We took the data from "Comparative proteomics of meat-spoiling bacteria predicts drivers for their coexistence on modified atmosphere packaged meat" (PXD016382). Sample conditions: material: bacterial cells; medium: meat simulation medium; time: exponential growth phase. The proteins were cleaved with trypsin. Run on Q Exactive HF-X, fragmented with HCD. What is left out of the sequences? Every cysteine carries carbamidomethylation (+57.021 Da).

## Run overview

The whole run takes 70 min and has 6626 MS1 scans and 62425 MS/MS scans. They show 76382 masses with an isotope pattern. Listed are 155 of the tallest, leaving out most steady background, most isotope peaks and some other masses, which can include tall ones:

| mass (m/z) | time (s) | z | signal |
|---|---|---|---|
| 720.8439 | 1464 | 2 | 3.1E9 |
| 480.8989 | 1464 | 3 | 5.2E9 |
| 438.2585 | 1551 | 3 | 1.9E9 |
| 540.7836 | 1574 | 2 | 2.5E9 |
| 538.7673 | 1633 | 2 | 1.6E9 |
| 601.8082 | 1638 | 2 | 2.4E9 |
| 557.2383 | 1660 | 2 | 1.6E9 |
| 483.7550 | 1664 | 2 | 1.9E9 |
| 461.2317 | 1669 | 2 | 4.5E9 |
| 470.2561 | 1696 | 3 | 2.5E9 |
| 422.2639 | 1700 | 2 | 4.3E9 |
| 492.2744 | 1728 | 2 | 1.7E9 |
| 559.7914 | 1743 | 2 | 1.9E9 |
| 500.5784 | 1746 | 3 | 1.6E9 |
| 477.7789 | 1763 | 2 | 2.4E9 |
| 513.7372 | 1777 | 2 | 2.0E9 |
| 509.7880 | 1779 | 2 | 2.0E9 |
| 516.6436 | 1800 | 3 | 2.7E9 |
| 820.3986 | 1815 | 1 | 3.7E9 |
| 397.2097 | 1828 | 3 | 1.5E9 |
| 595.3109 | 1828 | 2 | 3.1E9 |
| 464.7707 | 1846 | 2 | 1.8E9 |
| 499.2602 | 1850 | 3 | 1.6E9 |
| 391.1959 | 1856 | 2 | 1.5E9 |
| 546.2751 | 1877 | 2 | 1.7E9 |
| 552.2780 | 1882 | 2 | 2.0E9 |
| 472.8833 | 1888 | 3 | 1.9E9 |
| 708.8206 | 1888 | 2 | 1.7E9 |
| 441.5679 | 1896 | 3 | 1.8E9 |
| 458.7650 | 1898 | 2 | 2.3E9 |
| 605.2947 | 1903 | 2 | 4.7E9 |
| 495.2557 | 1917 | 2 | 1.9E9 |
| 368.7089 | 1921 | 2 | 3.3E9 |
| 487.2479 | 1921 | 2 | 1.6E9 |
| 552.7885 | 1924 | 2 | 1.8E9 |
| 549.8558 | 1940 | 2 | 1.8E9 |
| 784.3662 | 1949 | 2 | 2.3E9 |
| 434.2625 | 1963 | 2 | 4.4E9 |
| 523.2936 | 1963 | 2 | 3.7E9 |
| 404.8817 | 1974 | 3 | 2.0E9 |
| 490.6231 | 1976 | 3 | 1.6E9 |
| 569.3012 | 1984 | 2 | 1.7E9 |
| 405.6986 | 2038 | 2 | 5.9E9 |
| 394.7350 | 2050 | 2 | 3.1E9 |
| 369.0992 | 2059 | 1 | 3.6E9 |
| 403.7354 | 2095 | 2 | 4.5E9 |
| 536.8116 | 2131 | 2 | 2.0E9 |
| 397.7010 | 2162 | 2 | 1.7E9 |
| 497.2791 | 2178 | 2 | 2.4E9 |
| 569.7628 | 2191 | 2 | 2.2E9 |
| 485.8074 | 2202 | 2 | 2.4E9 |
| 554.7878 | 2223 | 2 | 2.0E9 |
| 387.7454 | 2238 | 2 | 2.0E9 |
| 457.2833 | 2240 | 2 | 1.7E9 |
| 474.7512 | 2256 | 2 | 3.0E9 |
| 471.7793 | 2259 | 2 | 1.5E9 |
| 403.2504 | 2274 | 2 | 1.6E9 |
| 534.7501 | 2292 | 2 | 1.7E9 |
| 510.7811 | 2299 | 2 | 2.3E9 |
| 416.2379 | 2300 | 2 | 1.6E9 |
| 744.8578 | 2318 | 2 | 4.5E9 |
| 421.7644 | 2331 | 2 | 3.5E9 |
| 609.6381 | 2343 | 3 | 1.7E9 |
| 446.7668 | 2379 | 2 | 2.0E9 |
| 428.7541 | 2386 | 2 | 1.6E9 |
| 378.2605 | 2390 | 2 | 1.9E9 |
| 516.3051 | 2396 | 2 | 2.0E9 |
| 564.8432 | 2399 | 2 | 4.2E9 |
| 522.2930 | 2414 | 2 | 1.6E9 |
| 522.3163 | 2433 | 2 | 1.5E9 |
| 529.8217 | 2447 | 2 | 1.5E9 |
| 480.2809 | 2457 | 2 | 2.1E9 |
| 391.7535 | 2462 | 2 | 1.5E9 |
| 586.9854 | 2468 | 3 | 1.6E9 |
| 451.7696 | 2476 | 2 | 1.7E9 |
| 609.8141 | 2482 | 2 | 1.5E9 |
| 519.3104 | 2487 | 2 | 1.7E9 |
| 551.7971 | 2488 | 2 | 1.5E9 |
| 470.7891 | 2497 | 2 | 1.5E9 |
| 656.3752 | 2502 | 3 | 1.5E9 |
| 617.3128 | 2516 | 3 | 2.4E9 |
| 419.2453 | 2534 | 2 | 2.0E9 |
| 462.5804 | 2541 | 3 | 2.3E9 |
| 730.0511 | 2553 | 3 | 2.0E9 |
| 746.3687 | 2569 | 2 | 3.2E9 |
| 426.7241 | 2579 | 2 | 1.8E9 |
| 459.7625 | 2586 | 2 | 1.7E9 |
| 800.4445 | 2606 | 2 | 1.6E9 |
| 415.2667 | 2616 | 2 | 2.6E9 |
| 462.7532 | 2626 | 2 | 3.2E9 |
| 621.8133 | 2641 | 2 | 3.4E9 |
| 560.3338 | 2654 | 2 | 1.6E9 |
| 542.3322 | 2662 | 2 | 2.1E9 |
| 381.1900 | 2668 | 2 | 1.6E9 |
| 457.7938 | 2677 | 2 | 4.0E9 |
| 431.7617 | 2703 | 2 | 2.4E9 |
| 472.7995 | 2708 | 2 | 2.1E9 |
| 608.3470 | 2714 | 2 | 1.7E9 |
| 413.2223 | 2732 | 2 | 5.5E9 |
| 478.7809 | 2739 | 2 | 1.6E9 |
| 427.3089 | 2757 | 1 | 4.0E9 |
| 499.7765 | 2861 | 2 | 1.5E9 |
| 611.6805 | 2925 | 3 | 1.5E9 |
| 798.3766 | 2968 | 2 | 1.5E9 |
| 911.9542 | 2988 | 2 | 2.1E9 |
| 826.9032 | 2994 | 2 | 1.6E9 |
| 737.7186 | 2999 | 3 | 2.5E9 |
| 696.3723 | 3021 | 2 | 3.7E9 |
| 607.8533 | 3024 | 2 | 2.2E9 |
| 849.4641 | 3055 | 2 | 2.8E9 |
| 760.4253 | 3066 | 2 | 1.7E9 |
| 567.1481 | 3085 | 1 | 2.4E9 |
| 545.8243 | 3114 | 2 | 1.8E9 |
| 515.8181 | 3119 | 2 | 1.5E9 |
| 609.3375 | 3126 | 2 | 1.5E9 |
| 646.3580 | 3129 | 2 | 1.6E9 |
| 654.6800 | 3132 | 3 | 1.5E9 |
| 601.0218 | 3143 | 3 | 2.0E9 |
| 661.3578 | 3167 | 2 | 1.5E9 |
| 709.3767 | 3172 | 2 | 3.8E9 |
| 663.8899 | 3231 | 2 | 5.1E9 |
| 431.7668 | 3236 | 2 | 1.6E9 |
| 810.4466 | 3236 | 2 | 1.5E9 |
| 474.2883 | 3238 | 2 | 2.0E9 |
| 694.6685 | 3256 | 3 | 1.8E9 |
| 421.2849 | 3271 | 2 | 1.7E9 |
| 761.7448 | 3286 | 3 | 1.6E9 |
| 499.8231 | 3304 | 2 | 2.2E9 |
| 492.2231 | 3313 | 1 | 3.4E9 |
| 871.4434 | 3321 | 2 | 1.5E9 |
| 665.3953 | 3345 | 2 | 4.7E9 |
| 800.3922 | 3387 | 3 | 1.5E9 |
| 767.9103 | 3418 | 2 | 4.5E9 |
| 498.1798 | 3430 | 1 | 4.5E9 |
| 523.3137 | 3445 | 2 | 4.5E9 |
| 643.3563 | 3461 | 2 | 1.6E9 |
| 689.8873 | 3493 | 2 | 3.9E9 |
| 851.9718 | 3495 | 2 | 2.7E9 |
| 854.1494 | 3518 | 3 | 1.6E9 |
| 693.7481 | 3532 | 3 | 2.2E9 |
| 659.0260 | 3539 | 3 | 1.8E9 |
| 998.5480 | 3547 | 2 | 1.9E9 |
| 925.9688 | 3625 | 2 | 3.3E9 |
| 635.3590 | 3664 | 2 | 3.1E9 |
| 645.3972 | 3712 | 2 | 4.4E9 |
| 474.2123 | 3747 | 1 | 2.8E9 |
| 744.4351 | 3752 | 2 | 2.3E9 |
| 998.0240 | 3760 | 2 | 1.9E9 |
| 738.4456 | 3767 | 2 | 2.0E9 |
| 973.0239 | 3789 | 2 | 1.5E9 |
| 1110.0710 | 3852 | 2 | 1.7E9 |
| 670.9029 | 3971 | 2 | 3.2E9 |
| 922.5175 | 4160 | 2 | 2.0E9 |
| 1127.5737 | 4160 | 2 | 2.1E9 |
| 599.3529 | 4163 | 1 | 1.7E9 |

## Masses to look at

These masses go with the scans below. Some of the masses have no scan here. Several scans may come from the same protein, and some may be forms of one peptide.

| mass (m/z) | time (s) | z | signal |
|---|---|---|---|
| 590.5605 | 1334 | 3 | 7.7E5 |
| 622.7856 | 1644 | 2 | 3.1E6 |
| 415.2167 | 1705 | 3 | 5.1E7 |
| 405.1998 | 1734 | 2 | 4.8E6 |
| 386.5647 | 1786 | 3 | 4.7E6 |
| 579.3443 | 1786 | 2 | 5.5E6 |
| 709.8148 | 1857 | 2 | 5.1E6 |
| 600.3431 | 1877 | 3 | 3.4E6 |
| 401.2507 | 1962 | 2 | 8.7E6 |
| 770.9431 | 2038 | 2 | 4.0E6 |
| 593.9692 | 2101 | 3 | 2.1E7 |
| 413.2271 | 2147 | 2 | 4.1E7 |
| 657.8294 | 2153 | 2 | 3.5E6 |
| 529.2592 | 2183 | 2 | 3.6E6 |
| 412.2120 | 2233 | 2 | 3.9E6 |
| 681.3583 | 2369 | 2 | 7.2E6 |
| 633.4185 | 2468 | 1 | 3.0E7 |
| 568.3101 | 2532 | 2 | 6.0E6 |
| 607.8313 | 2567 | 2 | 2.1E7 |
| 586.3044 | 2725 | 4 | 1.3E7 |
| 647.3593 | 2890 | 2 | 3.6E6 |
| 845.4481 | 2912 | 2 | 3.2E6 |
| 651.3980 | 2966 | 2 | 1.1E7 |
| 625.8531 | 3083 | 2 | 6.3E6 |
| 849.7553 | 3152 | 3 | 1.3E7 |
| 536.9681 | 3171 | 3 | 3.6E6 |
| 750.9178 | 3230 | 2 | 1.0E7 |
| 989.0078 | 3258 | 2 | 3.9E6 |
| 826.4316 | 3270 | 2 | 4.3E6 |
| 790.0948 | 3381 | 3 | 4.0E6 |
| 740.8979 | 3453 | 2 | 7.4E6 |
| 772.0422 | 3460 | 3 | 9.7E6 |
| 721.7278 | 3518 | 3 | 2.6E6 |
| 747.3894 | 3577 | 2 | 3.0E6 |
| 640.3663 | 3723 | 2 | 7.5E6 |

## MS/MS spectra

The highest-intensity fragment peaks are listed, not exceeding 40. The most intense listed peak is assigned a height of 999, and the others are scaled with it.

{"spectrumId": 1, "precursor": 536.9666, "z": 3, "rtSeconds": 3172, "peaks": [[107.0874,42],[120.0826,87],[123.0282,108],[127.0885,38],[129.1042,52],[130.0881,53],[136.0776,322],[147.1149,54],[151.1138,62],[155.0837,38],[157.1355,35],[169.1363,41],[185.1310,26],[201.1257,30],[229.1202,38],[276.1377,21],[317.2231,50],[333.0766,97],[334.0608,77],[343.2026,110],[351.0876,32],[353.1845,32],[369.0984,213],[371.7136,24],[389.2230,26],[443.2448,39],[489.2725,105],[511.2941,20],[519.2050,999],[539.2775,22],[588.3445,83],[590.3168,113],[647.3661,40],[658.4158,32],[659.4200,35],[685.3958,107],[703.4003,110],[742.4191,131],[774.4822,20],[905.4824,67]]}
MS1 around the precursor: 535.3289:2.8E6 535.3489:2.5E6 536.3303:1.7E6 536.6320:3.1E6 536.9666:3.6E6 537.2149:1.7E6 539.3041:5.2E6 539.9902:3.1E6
Top hit: KWQFLYGPVGDGIK isolated at M+1 [confident, 99%]
From: Topological determinant of cell division (RAK27_08890, A0AAW9K690)
Assignments: 120.0826: F immonium, 127.0885: GP-CO internal, 129.1042: y1-H2O, 130.0881: y1-NH3, 136.0776: Y immonium, 147.1149: y1, 155.0837: GP internal, 276.1377: QF internal, 317.2231: y3, 343.2026: y7^2+, 371.7136: y8^2+, 389.2230: QFL internal, 443.2448: b3, 489.2725: y5, 588.3445: y6, 590.3168: b4, 685.3958: y7, 703.4003: b5, 742.4191: y8, 905.4824: y9

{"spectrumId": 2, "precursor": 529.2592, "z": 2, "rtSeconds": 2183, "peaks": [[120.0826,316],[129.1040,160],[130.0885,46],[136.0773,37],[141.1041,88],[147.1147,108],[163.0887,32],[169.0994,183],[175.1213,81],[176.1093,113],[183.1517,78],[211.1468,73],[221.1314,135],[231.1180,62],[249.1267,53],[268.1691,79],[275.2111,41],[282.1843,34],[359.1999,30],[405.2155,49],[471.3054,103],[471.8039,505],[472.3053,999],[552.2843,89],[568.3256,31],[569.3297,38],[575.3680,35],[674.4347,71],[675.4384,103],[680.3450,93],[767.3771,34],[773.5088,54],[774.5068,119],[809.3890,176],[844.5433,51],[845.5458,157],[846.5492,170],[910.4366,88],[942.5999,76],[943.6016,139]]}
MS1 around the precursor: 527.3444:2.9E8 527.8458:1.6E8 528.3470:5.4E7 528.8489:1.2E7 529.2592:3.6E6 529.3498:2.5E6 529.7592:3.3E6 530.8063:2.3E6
Top hit: FTEQFTER [confident, 99%]
From: Na+/H+ antiporter (RAK27_06485, A0AAW9K1A9)
Assignments: 120.0826: F immonium, 175.1213: y1, 221.1314: a2, 231.1180: b2-H2O, 249.1267: b2, 405.2155: y3, 552.2843: y4, 680.3450: y5, 809.3890: y6, 910.4366: y7

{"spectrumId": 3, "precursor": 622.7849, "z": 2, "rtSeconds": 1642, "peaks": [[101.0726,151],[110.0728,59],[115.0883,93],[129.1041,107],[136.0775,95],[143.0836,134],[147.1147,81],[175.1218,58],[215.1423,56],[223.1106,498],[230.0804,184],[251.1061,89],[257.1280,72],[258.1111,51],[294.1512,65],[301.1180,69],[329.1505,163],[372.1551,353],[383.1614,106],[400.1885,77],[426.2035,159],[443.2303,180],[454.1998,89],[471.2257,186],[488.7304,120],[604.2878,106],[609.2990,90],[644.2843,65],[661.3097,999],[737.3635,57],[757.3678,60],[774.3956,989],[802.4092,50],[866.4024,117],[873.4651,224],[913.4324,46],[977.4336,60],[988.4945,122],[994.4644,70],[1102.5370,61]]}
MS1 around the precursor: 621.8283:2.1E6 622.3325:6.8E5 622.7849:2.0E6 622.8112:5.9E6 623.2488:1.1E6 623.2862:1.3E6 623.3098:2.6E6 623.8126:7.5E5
Top hit: SYQEQSDLM(+15.99)K [confident, 99%]
From: Tetratricopeptide repeat protein (RAK27_06075, A0AAW9JUD1)
Assignments: 101.0726: Q immonium, 129.1041: y1-H2O, 136.0775: Y immonium, 147.1147: y1, 223.1106: a2, 251.1061: b2, 294.1512: y2, 488.7304: y8-H2O^2+, 609.2990: y5, 737.3635: y6, 802.4092: y7-CH4SO, 866.4024: y7, 977.4336: y8-NH3, 994.4644: y8
Apparently also in the isolation window: AANDVIGNNSNR [z=2] - 143.0836: b2, 175.1218: y1, 257.1280: b3, 372.1551: b4, 471.2257: b5, 604.2878: y5, 661.3097: y6, 774.3956: y7, 873.4651: y8, 988.4945: y9, 1102.5370: y10

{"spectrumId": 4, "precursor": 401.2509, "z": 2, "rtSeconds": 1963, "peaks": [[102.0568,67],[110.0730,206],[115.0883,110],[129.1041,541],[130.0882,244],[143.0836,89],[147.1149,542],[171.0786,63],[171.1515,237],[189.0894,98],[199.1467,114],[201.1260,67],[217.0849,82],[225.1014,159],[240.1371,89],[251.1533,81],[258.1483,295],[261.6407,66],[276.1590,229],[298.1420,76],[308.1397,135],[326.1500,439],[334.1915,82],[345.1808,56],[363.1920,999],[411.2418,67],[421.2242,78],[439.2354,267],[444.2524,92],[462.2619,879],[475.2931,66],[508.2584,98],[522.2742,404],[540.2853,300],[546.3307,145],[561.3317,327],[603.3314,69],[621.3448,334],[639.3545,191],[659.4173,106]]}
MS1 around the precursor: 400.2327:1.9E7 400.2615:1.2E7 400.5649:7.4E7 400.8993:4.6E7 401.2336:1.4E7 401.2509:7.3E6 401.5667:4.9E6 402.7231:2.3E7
Top hit: AALASLQK [confident, 99%]
From: GNAT family N-acetyltransferase (RAK27_01105, A0AAW9JL34)
Assignments: 115.0883: a2, 129.1041: y1-H2O, 130.0882: y1-NH3, 143.0836: b2, 147.1149: y1, 258.1483: y2-NH3, 475.2931: y4, 546.3307: y5, 659.4173: y6
Apparently also in the isolation window: TSHITVVVSEK [z=3] - 189.0894: b2, 276.1590: y2, 326.1500: b3, 363.1920: y3, 439.2354: b4, 462.2619: y4, 540.2853: b5, 561.3317: y5, 639.3545: b6

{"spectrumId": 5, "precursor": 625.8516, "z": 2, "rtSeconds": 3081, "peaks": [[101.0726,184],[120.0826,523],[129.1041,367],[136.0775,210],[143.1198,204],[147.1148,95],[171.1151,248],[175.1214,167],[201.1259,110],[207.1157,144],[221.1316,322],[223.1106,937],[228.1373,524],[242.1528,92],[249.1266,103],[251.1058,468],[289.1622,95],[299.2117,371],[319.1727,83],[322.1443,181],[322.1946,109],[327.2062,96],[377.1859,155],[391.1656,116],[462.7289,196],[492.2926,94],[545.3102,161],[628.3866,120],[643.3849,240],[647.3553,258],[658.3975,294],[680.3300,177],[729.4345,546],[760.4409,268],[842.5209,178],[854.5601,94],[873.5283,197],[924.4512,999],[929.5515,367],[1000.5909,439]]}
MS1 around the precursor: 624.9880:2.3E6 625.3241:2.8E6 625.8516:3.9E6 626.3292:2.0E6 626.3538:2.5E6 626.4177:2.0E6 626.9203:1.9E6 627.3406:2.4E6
Top hit: SYASLALQLER [confident, 99%]
From: Na+/H+ antiporter (RAK27_06485, A0AAW9K1A9)
Assignments: 101.0726: Q immonium, 136.0775: Y immonium, 175.1214: y1, 223.1106: a2, 251.1058: b2, 322.1443: b3, 391.1656: b4-H2O, 545.3102: y4, 658.3975: y5, 729.4345: y6, 842.5209: y7, 929.5515: y8, 1000.5909: y9

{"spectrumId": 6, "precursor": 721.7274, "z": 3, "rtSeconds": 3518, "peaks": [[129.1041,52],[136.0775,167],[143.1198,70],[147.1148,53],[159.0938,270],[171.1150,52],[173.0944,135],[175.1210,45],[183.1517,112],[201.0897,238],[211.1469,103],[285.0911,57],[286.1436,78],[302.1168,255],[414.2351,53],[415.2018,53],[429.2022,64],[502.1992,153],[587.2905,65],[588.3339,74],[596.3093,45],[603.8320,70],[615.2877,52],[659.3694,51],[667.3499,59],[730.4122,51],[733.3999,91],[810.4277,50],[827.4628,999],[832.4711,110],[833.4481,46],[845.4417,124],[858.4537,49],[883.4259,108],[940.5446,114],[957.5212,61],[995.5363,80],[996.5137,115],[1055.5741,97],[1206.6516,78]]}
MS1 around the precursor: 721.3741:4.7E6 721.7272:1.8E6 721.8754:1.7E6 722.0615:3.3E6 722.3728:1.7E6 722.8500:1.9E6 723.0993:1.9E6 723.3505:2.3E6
Top hit: EKNELMLVPILSEASAYQK [probable, 90%]
From: Na+/H+ antiporter (RAK27_06485, A0AAW9K1A9)
Assignments: 129.1041: y1-H2O, 136.0775: Y immonium, 147.1148: y1, 596.3093: y5, 603.8320: y11^2+, 667.3499: y6, 858.4537: b7, 883.4259: y8, 957.5212: b8, 996.5137: y9, 1206.6516: y11
Apparently also in the isolation window: AEWDLPAAWNLR [z=2] - 175.1210: y1, 201.0897: b2, 502.1992: b4, 588.3339: y4, 615.2877: b5, 659.3694: y5, 730.4122: y6, 827.4628: y7, 940.5446: y8, 1055.5741: y9

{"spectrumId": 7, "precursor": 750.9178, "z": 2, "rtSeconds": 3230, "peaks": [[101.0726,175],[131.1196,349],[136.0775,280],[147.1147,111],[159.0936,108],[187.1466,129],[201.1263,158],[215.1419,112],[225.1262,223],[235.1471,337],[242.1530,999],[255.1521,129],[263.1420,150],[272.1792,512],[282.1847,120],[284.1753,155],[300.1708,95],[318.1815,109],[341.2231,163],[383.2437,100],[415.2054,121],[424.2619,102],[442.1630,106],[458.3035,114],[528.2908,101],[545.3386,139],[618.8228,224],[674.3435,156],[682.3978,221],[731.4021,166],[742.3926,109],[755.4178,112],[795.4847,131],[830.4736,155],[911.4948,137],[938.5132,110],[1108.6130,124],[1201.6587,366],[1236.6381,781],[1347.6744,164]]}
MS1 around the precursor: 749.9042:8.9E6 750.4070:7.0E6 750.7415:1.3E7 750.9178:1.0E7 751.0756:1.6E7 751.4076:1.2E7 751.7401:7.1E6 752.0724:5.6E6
Top hit: WIGSNLVADSPITK [probable, 90%]
From: GNAT family N-acetyltransferase (RAK27_01105, A0AAW9JL34)
Assignments: 147.1147: y1, 159.0936: W immonium, 272.1792: a2, 300.1708: b2, 458.3035: y4, 545.3386: y5, 731.4021: y7, 830.4736: y8, 1201.6587: y12, 1236.6381: b12-NH3
Apparently also in the isolation window: LQVTVMTIQPNDDIGLEVHK [z=3] - 242.1530: b2, 284.1753: y2, 341.2231: b3, 383.2437: y3, 682.3978: y6, 795.4847: y7

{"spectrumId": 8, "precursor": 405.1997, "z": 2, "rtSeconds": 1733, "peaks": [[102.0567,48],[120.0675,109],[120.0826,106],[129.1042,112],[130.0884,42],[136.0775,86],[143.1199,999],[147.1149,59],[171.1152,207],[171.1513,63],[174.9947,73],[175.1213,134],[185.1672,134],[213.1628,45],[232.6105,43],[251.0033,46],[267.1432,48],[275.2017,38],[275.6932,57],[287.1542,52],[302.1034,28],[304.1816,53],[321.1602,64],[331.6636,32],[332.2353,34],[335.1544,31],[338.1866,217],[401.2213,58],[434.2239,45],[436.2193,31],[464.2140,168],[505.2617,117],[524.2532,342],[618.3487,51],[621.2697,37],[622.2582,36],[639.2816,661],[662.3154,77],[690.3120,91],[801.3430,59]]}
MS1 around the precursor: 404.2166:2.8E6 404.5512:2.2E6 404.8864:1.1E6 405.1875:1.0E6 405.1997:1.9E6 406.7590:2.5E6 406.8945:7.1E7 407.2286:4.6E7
Top hit: GLDGEYR [confident, 98%]
From: Topological determinant of cell division (RAK27_08890, A0AAW9K690)
Assignments: 102.0567: E immonium, 136.0775: Y immonium, 143.1199: a2, 171.1152: b2, 175.1213: y1, 302.1034: DGE internal, 321.1602: y2-NH3, 338.1866: y2, 524.2532: y4, 621.2697: y5-H2O, 622.2582: y5-NH3, 639.2816: y5

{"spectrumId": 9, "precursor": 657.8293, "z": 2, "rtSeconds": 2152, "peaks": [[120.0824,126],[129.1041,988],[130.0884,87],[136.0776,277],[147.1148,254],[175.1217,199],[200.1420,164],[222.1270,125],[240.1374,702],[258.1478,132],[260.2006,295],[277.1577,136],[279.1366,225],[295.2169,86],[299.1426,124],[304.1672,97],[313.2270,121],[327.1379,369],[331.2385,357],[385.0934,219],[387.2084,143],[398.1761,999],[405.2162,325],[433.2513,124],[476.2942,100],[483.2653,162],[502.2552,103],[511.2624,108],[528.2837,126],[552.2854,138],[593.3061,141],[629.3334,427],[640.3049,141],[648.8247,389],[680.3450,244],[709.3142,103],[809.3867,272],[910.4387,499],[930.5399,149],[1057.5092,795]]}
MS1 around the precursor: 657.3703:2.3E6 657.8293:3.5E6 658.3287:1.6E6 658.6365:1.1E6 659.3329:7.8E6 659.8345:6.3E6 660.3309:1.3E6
Compared with scan 2, the neutral mass is about 257.14 Da heavier. Recurring here: that scan's y1, y4, y5 and y6.
Top hit: EKFTEQFTER [confident, 99%]
From: Na+/H+ antiporter (RAK27_06485, A0AAW9K1A9)
Assignments: 120.0824: F immonium, 175.1217: y1, 240.1374: b2-H2O, 258.1478: b2, 304.1672: y2, 387.2084: b3-H2O, 405.2162: b3, 552.2854: y4, 593.3061: y9^2+, 648.8247: parent-H2O^2+, 680.3450: y5, 809.3867: y6, 910.4387: b7, 1057.5092: y8

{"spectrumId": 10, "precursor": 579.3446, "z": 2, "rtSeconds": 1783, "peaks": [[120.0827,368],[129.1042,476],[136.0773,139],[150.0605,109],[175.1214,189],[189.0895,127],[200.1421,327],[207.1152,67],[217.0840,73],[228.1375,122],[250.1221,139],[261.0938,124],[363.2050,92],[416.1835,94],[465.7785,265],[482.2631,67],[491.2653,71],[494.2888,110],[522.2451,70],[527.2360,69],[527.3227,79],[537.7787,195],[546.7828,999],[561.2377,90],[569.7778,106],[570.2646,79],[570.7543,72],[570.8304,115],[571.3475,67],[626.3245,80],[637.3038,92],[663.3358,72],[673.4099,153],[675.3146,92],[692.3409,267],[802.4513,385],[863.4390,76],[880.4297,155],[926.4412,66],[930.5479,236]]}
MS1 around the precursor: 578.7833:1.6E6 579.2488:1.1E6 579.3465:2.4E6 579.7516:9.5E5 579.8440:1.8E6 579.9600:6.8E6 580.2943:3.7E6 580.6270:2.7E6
Top hit: NLKENTVIAR [probable, 90%]
From: 30S ribosomal protein S27ae (RAK27_07780, A0AAW9K2N7)
Assignments: 175.1214: y1, 200.1421: a2, 228.1375: b2, 465.7785: y8^2+, 570.8304: parent-NH3^2+, 673.4099: y6, 802.4513: y7, 930.5479: y8
Apparently also in the isolation window: EAVKESPASFNSQTSR [z=3] - 363.2050: y3, 491.2653: y4, 692.3409: y6, 926.4412: y8

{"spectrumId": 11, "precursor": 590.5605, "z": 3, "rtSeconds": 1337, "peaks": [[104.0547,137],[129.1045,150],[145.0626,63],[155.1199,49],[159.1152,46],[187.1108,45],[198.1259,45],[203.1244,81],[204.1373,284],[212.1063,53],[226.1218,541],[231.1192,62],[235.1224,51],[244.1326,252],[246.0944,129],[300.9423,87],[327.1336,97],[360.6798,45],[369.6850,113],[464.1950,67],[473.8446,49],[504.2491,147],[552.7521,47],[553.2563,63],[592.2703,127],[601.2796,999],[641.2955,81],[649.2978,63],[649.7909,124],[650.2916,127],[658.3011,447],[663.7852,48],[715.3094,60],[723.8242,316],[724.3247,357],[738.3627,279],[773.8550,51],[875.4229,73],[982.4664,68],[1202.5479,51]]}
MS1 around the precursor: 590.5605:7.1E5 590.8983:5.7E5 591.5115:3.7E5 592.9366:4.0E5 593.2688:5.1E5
Top hit: unidentified

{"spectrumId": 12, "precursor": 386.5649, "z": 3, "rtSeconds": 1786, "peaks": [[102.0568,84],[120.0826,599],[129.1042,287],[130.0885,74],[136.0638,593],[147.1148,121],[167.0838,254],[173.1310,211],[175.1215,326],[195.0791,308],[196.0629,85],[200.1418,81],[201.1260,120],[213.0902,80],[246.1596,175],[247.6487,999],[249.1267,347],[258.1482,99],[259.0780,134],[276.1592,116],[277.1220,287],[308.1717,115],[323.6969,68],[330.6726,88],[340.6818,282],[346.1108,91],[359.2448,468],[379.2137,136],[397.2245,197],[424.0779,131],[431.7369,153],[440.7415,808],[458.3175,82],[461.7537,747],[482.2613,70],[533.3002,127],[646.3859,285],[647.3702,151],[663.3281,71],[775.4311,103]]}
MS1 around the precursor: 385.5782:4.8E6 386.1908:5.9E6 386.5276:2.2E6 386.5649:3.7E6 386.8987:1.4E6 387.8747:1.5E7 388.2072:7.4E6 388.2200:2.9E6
Top hit: NLKENTVIAR [probable, 90%]
From: 30S ribosomal protein S27ae (RAK27_07780, A0AAW9K2N7)
Assignments: 175.1215: y1, 200.1418: a2, 246.1596: y2, 359.2448: y3, 458.3175: y4

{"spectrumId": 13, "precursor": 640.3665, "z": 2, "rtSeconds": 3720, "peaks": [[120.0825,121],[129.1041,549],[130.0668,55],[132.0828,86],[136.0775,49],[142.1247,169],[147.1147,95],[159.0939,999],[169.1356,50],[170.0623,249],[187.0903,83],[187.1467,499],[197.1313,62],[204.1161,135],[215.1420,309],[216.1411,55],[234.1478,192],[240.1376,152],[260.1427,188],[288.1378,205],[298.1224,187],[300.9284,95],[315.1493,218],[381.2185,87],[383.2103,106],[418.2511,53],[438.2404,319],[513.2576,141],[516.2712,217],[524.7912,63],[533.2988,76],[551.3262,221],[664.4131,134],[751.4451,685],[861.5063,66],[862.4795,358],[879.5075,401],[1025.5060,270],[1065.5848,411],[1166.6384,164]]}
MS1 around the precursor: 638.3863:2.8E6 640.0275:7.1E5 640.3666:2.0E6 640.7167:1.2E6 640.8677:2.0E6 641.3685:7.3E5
Top hit: ITWQSLLGFSK [confident, 99%]
From: Tetratricopeptide repeat protein (RAK27_06075, A0AAW9JUD1)
Assignments: 120.0825: F immonium, 129.1041: y1-H2O, 147.1147: y1, 159.0939: W immonium, 187.1467: a2, 197.1313: b2-H2O, 215.1420: b2, 234.1478: y2, 260.1427: TW-CO internal, 288.1378: TW internal, 315.1493: WQ internal, 381.2185: y3, 383.2103: b3-H2O, 438.2404: y4, 533.2988: y9^2+, 551.3262: y5, 664.4131: y6, 751.4451: y7, 862.4795: y8-NH3, 879.5075: y8, 1065.5848: y9, 1166.6384: y10

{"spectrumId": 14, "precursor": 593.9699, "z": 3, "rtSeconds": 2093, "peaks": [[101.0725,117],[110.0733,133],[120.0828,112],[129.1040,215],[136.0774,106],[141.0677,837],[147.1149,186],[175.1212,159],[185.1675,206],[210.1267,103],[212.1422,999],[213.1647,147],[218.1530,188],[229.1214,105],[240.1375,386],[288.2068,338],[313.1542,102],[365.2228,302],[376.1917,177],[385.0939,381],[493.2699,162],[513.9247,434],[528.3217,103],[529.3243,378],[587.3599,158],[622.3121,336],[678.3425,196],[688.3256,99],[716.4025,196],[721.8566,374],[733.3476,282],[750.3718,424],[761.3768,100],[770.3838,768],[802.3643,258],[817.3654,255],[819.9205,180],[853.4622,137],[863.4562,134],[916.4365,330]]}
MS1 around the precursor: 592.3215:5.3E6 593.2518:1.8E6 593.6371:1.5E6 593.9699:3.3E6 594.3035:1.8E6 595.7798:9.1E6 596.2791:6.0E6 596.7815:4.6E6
Top hit: SDEKEVEVIQESSTAK isolated at M+1 [confident, 99%]
From: YutD family protein (RAK27_00070, A0AAW9JXW3)
Assignments: 101.0725: Q immonium, 129.1040: y1-H2O, 147.1149: y1, 218.1530: y2, 493.2699: y5, 622.3121: y6, 688.3256: b6, 733.3476: y7-NH3, 750.3718: y7, 817.3654: b7, 863.4562: y8, 916.4365: b8

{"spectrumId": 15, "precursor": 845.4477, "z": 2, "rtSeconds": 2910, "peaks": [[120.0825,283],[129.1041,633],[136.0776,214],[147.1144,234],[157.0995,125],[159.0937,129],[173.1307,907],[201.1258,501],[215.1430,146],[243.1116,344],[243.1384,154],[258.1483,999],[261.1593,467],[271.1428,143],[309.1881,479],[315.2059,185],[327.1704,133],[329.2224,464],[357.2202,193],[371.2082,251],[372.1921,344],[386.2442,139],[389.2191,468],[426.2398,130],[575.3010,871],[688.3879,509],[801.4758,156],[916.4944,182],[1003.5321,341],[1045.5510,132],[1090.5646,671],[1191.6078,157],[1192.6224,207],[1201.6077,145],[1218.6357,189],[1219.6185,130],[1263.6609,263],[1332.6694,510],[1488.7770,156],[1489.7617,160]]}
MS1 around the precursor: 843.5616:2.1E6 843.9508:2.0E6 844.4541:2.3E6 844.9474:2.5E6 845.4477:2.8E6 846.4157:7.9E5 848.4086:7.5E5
Top hit: SIGVNQSSDILWQNK isolated at M+1 [confident, 99%]
From: GNAT family N-acetyltransferase (RAK27_01105, A0AAW9JL34)
Assignments: 129.1041: y1-H2O, 147.1144: y1, 157.0995: GV internal, 159.0937: W immonium, 173.1307: a2, 201.1258: b2, 243.1116: NQ internal, 258.1483: b3, 261.1593: y2, 271.1428: GVN internal, 329.2224: a4, 357.2202: b4, 371.2082: y3-H2O, 372.1921: y3-NH3, 389.2191: y3, 575.3010: y4, 688.3879: y5, 801.4758: y6, 916.4944: y7, 1003.5321: y8, 1090.5646: y9, 1201.6077: y10-NH3, 1218.6357: y10, 1332.6694: y11

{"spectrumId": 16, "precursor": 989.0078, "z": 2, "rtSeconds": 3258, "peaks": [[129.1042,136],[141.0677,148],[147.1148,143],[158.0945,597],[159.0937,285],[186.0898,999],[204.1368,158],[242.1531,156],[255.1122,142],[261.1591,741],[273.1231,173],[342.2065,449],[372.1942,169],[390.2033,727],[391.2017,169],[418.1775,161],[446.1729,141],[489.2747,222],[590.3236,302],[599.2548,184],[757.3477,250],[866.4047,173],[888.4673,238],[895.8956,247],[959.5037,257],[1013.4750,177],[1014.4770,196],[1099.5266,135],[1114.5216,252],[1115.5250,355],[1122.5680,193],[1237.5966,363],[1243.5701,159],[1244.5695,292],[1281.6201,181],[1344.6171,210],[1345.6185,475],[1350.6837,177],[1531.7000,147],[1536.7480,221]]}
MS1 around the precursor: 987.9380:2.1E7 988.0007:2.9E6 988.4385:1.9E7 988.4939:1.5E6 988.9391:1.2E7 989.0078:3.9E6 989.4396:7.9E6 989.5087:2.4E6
Top hit: LLDVGEIDYATANQLGER [probable, 90%]
From: Na+/H+ antiporter (RAK27_06485, A0AAW9K1A9)
Assignments: 158.0945: y1-NH3, 342.2065: b3, 888.4673: y8, 959.5037: y9, 1122.5680: y10, 1237.5966: y11, 1350.6837: y12, 1536.7480: y14

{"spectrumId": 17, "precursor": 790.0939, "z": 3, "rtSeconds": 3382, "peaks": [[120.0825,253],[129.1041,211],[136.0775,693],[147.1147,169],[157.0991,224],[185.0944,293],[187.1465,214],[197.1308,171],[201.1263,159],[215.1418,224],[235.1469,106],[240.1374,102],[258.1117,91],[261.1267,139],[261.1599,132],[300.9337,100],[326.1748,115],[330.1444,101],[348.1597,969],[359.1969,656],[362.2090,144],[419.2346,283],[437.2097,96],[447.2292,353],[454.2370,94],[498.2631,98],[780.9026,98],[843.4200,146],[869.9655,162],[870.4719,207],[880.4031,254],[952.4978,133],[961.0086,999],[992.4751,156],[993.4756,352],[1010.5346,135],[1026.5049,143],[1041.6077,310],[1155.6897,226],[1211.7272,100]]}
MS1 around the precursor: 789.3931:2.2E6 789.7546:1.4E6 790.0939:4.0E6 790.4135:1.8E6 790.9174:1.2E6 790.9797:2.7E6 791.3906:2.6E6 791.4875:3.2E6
Top hit: LTETAIFADSPHELGIVTIPDK isolated at M+1 [possible, 45%]; or something else [possible, 55%]
From: Topological determinant of cell division (RAK27_08890, A0AAW9K690), if the peptide is right
Assignments: 120.0825: F immonium, 147.1147: y1, 187.1465: a2, 197.1308: b2-H2O, 215.1418: b2, 326.1748: b3-H2O, 359.1969: y3, 498.2631: b5-H2O, 869.9655: y16^2+, 870.4719: y16^2+ iso1

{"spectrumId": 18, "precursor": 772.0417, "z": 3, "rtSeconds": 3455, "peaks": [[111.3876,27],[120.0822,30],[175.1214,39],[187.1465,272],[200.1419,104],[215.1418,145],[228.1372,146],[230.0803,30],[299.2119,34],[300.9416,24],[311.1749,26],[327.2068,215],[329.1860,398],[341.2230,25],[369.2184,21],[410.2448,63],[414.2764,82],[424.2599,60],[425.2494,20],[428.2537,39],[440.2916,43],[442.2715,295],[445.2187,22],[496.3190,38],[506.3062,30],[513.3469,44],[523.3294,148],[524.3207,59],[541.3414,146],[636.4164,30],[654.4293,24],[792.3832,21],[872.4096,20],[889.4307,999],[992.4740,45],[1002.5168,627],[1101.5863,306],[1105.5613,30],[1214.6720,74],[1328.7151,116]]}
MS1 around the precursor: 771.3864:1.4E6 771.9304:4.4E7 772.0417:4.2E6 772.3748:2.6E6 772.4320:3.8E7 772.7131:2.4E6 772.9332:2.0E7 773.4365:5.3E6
Top hit: NDDEFYQALLINSAYCHLK [possible, 60%]; or something else [possible, 40%]
From: Topological determinant of cell division (RAK27_08890, A0AAW9K690), if the peptide is right
Assignments: 120.0822: F immonium, 230.0803: b2, 992.4740: y8, 1105.5613: y9

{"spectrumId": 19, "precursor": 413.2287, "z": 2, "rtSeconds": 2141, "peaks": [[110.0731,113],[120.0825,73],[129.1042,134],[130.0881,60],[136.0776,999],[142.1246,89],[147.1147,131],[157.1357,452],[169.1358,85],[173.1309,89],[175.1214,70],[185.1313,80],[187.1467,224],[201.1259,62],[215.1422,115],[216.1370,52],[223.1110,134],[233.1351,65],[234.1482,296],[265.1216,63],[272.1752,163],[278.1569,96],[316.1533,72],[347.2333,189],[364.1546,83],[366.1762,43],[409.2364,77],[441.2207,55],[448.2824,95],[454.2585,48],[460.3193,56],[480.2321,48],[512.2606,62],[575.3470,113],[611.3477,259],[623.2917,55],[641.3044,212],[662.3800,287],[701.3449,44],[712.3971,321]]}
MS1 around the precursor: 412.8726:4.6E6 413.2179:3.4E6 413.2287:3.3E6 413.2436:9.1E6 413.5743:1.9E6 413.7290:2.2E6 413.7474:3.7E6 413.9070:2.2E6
Top hit: YSDILSK [confident, 98%]
From: YutD family protein (RAK27_00070, A0AAW9JXW3)
Assignments: 129.1042: y1-H2O, 130.0881: y1-NH3, 136.0776: Y immonium, 147.1147: y1, 173.1309: LS-CO internal, 201.1259: LS internal, 216.1370: y2-H2O, 223.1110: a2, 234.1482: y2, 316.1533: SDI internal, 347.2333: y3, 460.3193: y4, 575.3470: y5, 662.3800: y6

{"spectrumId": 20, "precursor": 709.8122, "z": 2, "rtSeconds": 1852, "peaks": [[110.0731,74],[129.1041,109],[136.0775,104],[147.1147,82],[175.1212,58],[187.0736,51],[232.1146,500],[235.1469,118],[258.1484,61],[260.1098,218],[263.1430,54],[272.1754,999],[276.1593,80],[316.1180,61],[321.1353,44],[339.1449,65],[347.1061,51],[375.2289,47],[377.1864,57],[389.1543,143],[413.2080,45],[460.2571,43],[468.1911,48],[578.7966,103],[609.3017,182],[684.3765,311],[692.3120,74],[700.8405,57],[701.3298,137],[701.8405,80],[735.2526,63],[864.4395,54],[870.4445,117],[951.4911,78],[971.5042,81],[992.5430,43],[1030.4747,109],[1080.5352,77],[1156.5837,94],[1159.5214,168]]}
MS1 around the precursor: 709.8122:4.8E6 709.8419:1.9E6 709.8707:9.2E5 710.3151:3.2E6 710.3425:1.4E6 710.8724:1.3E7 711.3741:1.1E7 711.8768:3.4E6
Top hit: CVECGEPVTDPR [confident, 99%]
From: 30S ribosomal protein S27ae (RAK27_07780, A0AAW9K2N7)
Assignments: 175.1212: y1, 187.0736: GE internal, 232.1146: a2, 260.1098: b2, 272.1754: y2, 347.1061: ECG internal, 389.1543: b3, 413.2080: PVTD internal, 684.3765: y6, 735.2526: b6, 870.4445: y8, 1030.4747: y9, 1159.5214: y10

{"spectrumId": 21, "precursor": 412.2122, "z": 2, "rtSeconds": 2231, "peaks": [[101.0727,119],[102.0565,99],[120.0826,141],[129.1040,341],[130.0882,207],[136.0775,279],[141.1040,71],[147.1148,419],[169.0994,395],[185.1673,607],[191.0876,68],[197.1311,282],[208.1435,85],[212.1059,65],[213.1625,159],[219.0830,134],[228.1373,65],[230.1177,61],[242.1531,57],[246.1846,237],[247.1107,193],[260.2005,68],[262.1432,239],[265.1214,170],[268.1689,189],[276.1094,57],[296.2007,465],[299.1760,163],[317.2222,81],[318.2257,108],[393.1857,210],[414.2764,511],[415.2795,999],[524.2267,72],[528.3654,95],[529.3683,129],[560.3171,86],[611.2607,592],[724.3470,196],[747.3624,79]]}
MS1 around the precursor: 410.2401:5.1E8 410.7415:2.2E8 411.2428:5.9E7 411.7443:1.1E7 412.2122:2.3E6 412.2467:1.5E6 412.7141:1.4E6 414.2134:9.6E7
Top hit: VLSMMDK [confident, 99%]
From: Tetratricopeptide repeat protein (RAK27_06075, A0AAW9JUD1)
Assignments: 129.1040: y1-H2O, 130.0882: y1-NH3, 147.1148: y1, 185.1673: a2, 213.1625: b2, 262.1432: y2, 393.1857: y3, 524.2267: y4, 611.2607: y5, 724.3470: y6

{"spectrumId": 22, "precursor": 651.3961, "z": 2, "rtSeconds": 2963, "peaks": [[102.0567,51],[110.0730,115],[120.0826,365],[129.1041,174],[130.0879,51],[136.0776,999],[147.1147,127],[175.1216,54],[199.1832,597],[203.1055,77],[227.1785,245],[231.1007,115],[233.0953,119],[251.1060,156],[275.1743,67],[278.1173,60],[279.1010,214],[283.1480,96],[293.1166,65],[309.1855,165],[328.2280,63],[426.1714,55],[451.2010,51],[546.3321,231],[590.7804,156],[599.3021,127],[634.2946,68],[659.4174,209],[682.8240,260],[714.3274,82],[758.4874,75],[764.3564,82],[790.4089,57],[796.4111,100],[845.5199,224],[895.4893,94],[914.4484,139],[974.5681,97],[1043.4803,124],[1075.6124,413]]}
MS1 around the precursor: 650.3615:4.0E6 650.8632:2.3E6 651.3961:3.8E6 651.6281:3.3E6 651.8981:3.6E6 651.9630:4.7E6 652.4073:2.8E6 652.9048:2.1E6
Top hit: LITESVIGTIQK [confident, 99%]
From: Na+/H+ antiporter (RAK27_06485, A0AAW9K1A9)
Assignments: 102.0567: E immonium, 129.1041: y1-H2O, 130.0879: y1-NH3, 147.1147: y1, 199.1832: a2, 227.1785: b2, 275.1743: y2, 328.2280: b3, 546.3321: y5, 659.4174: y6, 758.4874: y7, 845.5199: y8, 974.5681: y9, 1075.6124: y10

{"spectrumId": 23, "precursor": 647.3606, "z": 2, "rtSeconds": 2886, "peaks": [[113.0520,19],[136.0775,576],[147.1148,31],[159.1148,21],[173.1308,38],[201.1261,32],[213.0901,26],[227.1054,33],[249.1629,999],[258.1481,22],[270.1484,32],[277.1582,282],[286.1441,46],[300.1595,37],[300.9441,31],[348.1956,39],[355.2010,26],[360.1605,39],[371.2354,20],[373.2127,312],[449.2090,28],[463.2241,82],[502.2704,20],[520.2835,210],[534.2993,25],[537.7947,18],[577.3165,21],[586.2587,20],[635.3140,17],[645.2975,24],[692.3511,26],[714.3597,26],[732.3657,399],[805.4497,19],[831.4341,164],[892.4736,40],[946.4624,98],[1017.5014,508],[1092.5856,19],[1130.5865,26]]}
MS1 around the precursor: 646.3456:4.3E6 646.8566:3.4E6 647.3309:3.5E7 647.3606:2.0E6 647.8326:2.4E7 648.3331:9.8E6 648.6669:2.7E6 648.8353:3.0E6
Top hit: LSSLSISEELSK isolated at M+1 [possible, 60%]; or something else [possible, 40%]
From: GNAT family N-acetyltransferase (RAK27_01105, A0AAW9JL34), if the peptide is right
Assignments: 147.1148: y1, 173.1308: a2, 201.1261: b2, 270.1484: b3-H2O, 537.7947: y10-H2O^2+, 692.3511: y6, 805.4497: y7, 892.4736: y8, 946.4624: b9, 1092.5856: y10

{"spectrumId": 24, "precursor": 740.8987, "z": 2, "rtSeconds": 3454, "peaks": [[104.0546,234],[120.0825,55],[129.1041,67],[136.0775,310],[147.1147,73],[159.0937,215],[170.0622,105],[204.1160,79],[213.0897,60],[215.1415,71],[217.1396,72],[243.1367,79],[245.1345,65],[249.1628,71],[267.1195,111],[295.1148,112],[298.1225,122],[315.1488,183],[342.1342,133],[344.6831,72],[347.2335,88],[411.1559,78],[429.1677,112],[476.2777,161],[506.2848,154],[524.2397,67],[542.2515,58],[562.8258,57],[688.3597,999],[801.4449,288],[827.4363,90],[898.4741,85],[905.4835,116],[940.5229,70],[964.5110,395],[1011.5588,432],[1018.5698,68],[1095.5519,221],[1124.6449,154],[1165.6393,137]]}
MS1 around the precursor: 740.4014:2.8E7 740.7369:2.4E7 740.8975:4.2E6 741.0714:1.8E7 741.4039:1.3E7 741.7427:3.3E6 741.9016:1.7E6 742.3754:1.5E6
Top hit: WQFLYGPVGDGIK isolated at M+1 [probable, 90%]
From: Topological determinant of cell division (RAK27_08890, A0AAW9K690)
Assignments: 120.0825: F immonium, 129.1041: y1-H2O, 136.0775: Y immonium, 147.1147: y1, 159.0937: W immonium, 298.1225: b2-NH3, 315.1488: b2, 905.4835: y9, 1018.5698: y10, 1165.6393: y11

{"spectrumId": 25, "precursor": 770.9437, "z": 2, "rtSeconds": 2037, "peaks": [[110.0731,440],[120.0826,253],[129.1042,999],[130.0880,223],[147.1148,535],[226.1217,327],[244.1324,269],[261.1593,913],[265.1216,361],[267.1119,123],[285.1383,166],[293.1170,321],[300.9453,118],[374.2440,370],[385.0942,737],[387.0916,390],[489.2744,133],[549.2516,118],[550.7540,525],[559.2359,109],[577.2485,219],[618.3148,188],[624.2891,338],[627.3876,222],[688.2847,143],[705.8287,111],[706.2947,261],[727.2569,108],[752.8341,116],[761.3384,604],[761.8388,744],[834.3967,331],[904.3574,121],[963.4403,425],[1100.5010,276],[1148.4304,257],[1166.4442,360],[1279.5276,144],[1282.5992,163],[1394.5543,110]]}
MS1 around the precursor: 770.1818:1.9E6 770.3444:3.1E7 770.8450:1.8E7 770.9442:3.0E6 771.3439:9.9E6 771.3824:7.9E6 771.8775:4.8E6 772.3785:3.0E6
Top hit: SEAPVVSKPAVETVK [possible, 60%]; or something else [possible, 40%]
From: YutD family protein (RAK27_00070, A0AAW9JXW3), if the peptide is right
Assignments: 130.0880: y1-NH3, 147.1148: y1, 627.3876: y12^2+

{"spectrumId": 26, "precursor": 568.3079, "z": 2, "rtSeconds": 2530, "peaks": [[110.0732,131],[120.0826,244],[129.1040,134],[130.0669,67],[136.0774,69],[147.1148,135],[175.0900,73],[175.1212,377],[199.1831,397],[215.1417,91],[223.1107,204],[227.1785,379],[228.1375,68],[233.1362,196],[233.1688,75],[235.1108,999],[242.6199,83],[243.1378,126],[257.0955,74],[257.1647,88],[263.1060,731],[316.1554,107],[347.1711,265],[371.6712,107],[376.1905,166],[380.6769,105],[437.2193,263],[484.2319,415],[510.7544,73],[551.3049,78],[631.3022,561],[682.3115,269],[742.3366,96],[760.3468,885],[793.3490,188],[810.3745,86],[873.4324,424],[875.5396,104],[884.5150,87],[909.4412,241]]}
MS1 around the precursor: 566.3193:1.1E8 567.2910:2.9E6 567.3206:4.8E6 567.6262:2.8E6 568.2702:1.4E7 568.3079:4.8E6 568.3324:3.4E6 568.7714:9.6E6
Top hit: LLVQN(+0.98)GFSEK [likely, 70%]; or something else [unlikely, 30%]
From: GNAT family N-acetyltransferase (RAK27_01105, A0AAW9JL34), if the peptide is right
Assignments: 120.0826: F immonium, 129.1040: y1-H2O, 147.1148: y1, 199.1831: a2, 227.1785: b2, 682.3115: y6, 793.3490: y7-NH3, 810.3745: y7, 909.4412: y8

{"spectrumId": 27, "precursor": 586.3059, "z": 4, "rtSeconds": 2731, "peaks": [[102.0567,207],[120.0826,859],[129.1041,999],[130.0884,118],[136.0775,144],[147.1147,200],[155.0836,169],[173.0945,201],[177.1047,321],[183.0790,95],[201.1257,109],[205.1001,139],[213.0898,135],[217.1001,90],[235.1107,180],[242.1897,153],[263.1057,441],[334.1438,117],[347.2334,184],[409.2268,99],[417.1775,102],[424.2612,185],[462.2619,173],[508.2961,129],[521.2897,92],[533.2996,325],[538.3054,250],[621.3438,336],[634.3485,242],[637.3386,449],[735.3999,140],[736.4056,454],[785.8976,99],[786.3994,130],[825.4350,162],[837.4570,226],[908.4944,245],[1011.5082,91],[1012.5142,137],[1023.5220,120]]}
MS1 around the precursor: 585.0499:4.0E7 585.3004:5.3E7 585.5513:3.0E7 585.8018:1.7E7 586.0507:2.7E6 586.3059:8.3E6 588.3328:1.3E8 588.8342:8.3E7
Top hit: unknown

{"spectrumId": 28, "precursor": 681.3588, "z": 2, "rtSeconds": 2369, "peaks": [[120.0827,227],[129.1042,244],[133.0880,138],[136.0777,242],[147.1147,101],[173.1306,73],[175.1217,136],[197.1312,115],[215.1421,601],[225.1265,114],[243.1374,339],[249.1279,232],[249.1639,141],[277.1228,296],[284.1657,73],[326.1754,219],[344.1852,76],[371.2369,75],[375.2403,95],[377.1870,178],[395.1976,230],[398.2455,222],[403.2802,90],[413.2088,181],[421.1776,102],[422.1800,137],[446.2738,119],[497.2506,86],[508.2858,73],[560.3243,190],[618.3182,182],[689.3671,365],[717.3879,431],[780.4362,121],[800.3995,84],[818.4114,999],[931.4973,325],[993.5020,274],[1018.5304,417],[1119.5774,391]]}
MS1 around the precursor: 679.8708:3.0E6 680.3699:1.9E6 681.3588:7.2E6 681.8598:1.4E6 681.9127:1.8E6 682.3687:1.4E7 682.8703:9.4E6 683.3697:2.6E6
Top hit: ELTSIEENATVR [confident, 99%]
From: Tetratricopeptide repeat protein (RAK27_06075, A0AAW9JUD1)
Assignments: 175.1217: y1, 215.1421: a2, 225.1265: b2-H2O, 243.1374: b2, 326.1754: b3-H2O, 344.1852: b3, 375.2403: y3, 413.2088: b4-H2O, 446.2738: y4, 560.3243: y5, 689.3671: y6, 800.3995: y7-H2O, 818.4114: y7, 931.4973: y8, 1018.5304: y9, 1119.5774: y10

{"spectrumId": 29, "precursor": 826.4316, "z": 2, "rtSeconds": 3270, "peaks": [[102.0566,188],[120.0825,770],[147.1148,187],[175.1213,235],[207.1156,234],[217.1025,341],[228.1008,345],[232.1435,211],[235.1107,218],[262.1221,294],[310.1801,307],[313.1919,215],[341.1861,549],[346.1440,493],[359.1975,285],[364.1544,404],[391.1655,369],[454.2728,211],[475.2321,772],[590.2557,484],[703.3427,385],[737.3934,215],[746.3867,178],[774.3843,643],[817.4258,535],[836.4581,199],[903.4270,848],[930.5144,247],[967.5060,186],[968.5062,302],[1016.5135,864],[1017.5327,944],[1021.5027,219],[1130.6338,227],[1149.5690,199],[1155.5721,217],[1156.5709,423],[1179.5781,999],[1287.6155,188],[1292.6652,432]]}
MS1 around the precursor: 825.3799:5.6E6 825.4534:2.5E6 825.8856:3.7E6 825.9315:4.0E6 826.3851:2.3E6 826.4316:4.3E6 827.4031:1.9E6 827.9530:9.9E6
Top hit: GTSILYLEAIDGNER isolated at M+1 [confident, 99%]
From: GNAT family N-acetyltransferase (RAK27_01105, A0AAW9JL34)
Assignments: 102.0566: E immonium, 175.1213: y1, 228.1008: b3-H2O, 341.1861: b4-H2O, 359.1975: b4, 454.2728: b5-H2O, 475.2321: y4, 590.2557: y5, 703.3427: y6, 774.3843: y7, 903.4270: y8, 1016.5135: y9, 1179.5781: y10, 1292.6652: y11

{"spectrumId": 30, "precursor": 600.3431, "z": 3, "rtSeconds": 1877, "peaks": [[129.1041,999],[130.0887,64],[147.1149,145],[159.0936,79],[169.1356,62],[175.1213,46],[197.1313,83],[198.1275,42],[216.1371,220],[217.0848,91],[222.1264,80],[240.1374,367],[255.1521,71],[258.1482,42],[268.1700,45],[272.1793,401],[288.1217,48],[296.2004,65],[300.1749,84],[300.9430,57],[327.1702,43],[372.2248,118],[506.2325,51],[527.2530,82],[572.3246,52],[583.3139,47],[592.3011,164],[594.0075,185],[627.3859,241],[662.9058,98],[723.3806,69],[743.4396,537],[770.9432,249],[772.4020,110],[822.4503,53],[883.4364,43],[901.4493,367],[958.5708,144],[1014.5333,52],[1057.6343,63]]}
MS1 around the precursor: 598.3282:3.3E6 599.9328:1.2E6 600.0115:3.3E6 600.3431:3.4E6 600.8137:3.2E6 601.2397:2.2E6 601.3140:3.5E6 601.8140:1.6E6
Top hit: EKSEAPVVSKPAVETVK isolated at M+1 [probable, 90%]
From: YutD family protein (RAK27_00070, A0AAW9JXW3)
Assignments: 129.1041: y1-H2O, 130.0887: y1-NH3, 147.1149: y1, 169.1356: PV-CO internal, 197.1313: PV internal, 198.1275: KS-H2O internal, 216.1371: KS internal, 217.0848: SE internal, 240.1374: b2-H2O, 258.1482: b2, 268.1700: APV internal, 288.1217: SEA internal, 296.2004: PVV internal, 327.1702: b3-H2O, 372.2248: y7^2+, 527.2530: b5-H2O, 594.0075: parent-H2O^3+, 627.3859: y12^2+, 662.9058: y13^2+, 723.3806: b7-H2O, 743.4396: y7, 770.9432: y15^2+, 822.4503: b8-H2O, 958.5708: y9, 1057.6343: y10

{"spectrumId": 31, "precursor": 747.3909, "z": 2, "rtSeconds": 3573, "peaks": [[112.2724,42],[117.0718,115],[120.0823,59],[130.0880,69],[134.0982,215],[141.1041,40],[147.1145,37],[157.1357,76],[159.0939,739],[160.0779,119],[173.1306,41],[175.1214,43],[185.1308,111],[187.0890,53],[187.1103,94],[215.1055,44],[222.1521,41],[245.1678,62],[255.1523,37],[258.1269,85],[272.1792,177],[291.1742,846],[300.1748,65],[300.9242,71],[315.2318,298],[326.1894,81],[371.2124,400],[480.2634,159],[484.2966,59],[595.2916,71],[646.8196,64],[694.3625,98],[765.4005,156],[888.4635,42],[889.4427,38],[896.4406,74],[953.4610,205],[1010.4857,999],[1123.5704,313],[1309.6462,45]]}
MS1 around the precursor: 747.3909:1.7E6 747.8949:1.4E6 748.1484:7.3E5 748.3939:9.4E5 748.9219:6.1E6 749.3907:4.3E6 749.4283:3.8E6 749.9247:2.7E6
Top hit: IAWLGGMAVDSAFR [confident, 99%]
From: GNAT family N-acetyltransferase (RAK27_01105, A0AAW9JL34)
Assignments: 120.0823: F immonium, 157.1357: a2, 159.0939: W immonium, 175.1214: y1, 185.1308: b2, 187.1103: VD-CO internal, 215.1055: VD internal, 258.1269: AW internal, 272.1792: WL-CO internal, 300.1748: WL internal, 371.2124: b3, 480.2634: y4, 484.2966: b4, 595.2916: y5, 646.8196: y12-NH3^2+, 694.3625: y6, 765.4005: y7, 896.4406: y8, 953.4610: y9, 1010.4857: y10, 1123.5704: y11, 1309.6462: y12

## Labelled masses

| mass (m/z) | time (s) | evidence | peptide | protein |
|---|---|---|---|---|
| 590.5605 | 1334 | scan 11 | unassigned | - |
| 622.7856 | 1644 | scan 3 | SYQEQSDLM(+15.99)K | Tetratricopeptide repeat protein (A0AAW9JUD1) |
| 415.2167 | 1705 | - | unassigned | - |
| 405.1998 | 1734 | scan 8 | GLDGEYR | Topological determinant of cell division (A0AAW9K690) |
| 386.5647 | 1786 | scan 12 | NLKENTVIAR | 30S ribosomal protein S27ae (A0AAW9K2N7) |
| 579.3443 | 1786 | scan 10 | NLKENTVIAR | 30S ribosomal protein S27ae (A0AAW9K2N7) |
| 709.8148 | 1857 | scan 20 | CVECGEPVTDPR | 30S ribosomal protein S27ae (A0AAW9K2N7) |
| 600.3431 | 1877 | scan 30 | EKSEAPVVSKPAVETVK isolated at M+1 | YutD family protein (A0AAW9JXW3) |
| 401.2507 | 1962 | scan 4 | AALASLQK | GNAT family N-acetyltransferase (A0AAW9JL34) |
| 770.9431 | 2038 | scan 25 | SEAPVVSKPAVETVK (uncertain) | YutD family protein (A0AAW9JXW3), if the peptide is right |
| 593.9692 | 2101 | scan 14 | SDEKEVEVIQESSTAK isolated at M+1 | YutD family protein (A0AAW9JXW3) |
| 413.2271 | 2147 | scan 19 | YSDILSK | YutD family protein (A0AAW9JXW3) |
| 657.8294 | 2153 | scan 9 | EKFTEQFTER | Na+/H+ antiporter (A0AAW9K1A9) |
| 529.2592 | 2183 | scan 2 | FTEQFTER | Na+/H+ antiporter (A0AAW9K1A9) |
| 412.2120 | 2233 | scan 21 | VLSMMDK | Tetratricopeptide repeat protein (A0AAW9JUD1) |
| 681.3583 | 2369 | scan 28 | ELTSIEENATVR | Tetratricopeptide repeat protein (A0AAW9JUD1) |
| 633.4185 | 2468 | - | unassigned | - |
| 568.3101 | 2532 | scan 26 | LLVQN(+0.98)GFSEK (uncertain) | GNAT family N-acetyltransferase (A0AAW9JL34), if the peptide is right |
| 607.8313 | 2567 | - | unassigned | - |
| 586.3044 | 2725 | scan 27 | unassigned | - |
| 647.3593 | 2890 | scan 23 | LSSLSISEELSK isolated at M+1 (uncertain) | GNAT family N-acetyltransferase (A0AAW9JL34), if the peptide is right |
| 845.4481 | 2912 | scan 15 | SIGVNQSSDILWQNK isolated at M+1 | GNAT family N-acetyltransferase (A0AAW9JL34) |
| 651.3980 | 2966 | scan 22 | LITESVIGTIQK | Na+/H+ antiporter (A0AAW9K1A9) |
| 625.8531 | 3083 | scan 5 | SYASLALQLER | Na+/H+ antiporter (A0AAW9K1A9) |
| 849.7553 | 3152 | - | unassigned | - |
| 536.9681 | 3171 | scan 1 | KWQFLYGPVGDGIK isolated at M+1 | Topological determinant of cell division (A0AAW9K690) |
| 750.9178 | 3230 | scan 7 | WIGSNLVADSPITK | GNAT family N-acetyltransferase (A0AAW9JL34) |
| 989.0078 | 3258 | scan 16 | LLDVGEIDYATANQLGER | Na+/H+ antiporter (A0AAW9K1A9) |
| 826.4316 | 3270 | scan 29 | GTSILYLEAIDGNER isolated at M+1 | GNAT family N-acetyltransferase (A0AAW9JL34) |
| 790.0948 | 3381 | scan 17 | LTETAIFADSPHELGIVTIPDK isolated at M+1 (only a guess) | Topological determinant of cell division (A0AAW9K690), if the peptide is right |
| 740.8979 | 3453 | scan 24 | WQFLYGPVGDGIK isolated at M+1 | Topological determinant of cell division (A0AAW9K690) |
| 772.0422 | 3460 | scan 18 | NDDEFYQALLINSAYCHLK (uncertain) | Topological determinant of cell division (A0AAW9K690), if the peptide is right |
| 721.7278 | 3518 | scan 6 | EKNELMLVPILSEASAYQK | Na+/H+ antiporter (A0AAW9K1A9) |
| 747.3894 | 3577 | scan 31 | IAWLGGMAVDSAFR | GNAT family N-acetyltransferase (A0AAW9JL34) |
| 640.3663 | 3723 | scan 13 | ITWQSLLGFSK | Tetratricopeptide repeat protein (A0AAW9JUD1) |

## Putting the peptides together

- Scans 1, 8 and 24: 3 peptides of Topological determinant of cell division (RAK27_08890, A0AAW9K690). These scans cover residues 302-315 and 367-373 of its 397 residues. Scans 17 and 18 may belong here too.
- Scans 2, 5, 6, 9, 16 and 22: 6 peptides of Na+/H+ antiporter (RAK27_06485, A0AAW9K1A9). These scans cover residues 432-450, 568-577, 598-609, 646-656 and 662-679 of its 691 residues.
- Scans 3, 13, 21 and 28: 4 peptides of Tetratricopeptide repeat protein (RAK27_06075, A0AAW9JUD1). These scans cover residues 115-125, 146-162 and 221-232 of its 319 residues.
- Scans 4, 7, 15, 29 and 31: 5 peptides of GNAT family N-acetyltransferase (RAK27_01105, A0AAW9JL34). These scans cover residues 75-88, 108-122, 163-177, 222-229 and 236-249 of its 269 residues. Scans 23 and 26 may belong here too.
- Scans 10, 12 and 20: 2 peptides of 30S ribosomal protein S27ae (RAK27_07780, A0AAW9K2N7). These scans cover residues 13-22 and 27-38 of its 51 residues.
- Scans 14, 19 and 30: 3 peptides of YutD family protein (RAK27_00070, A0AAW9JXW3). These scans cover residues 2-17, 75-81 and 207-223 of its 245 residues. Scan 25 may belong here too.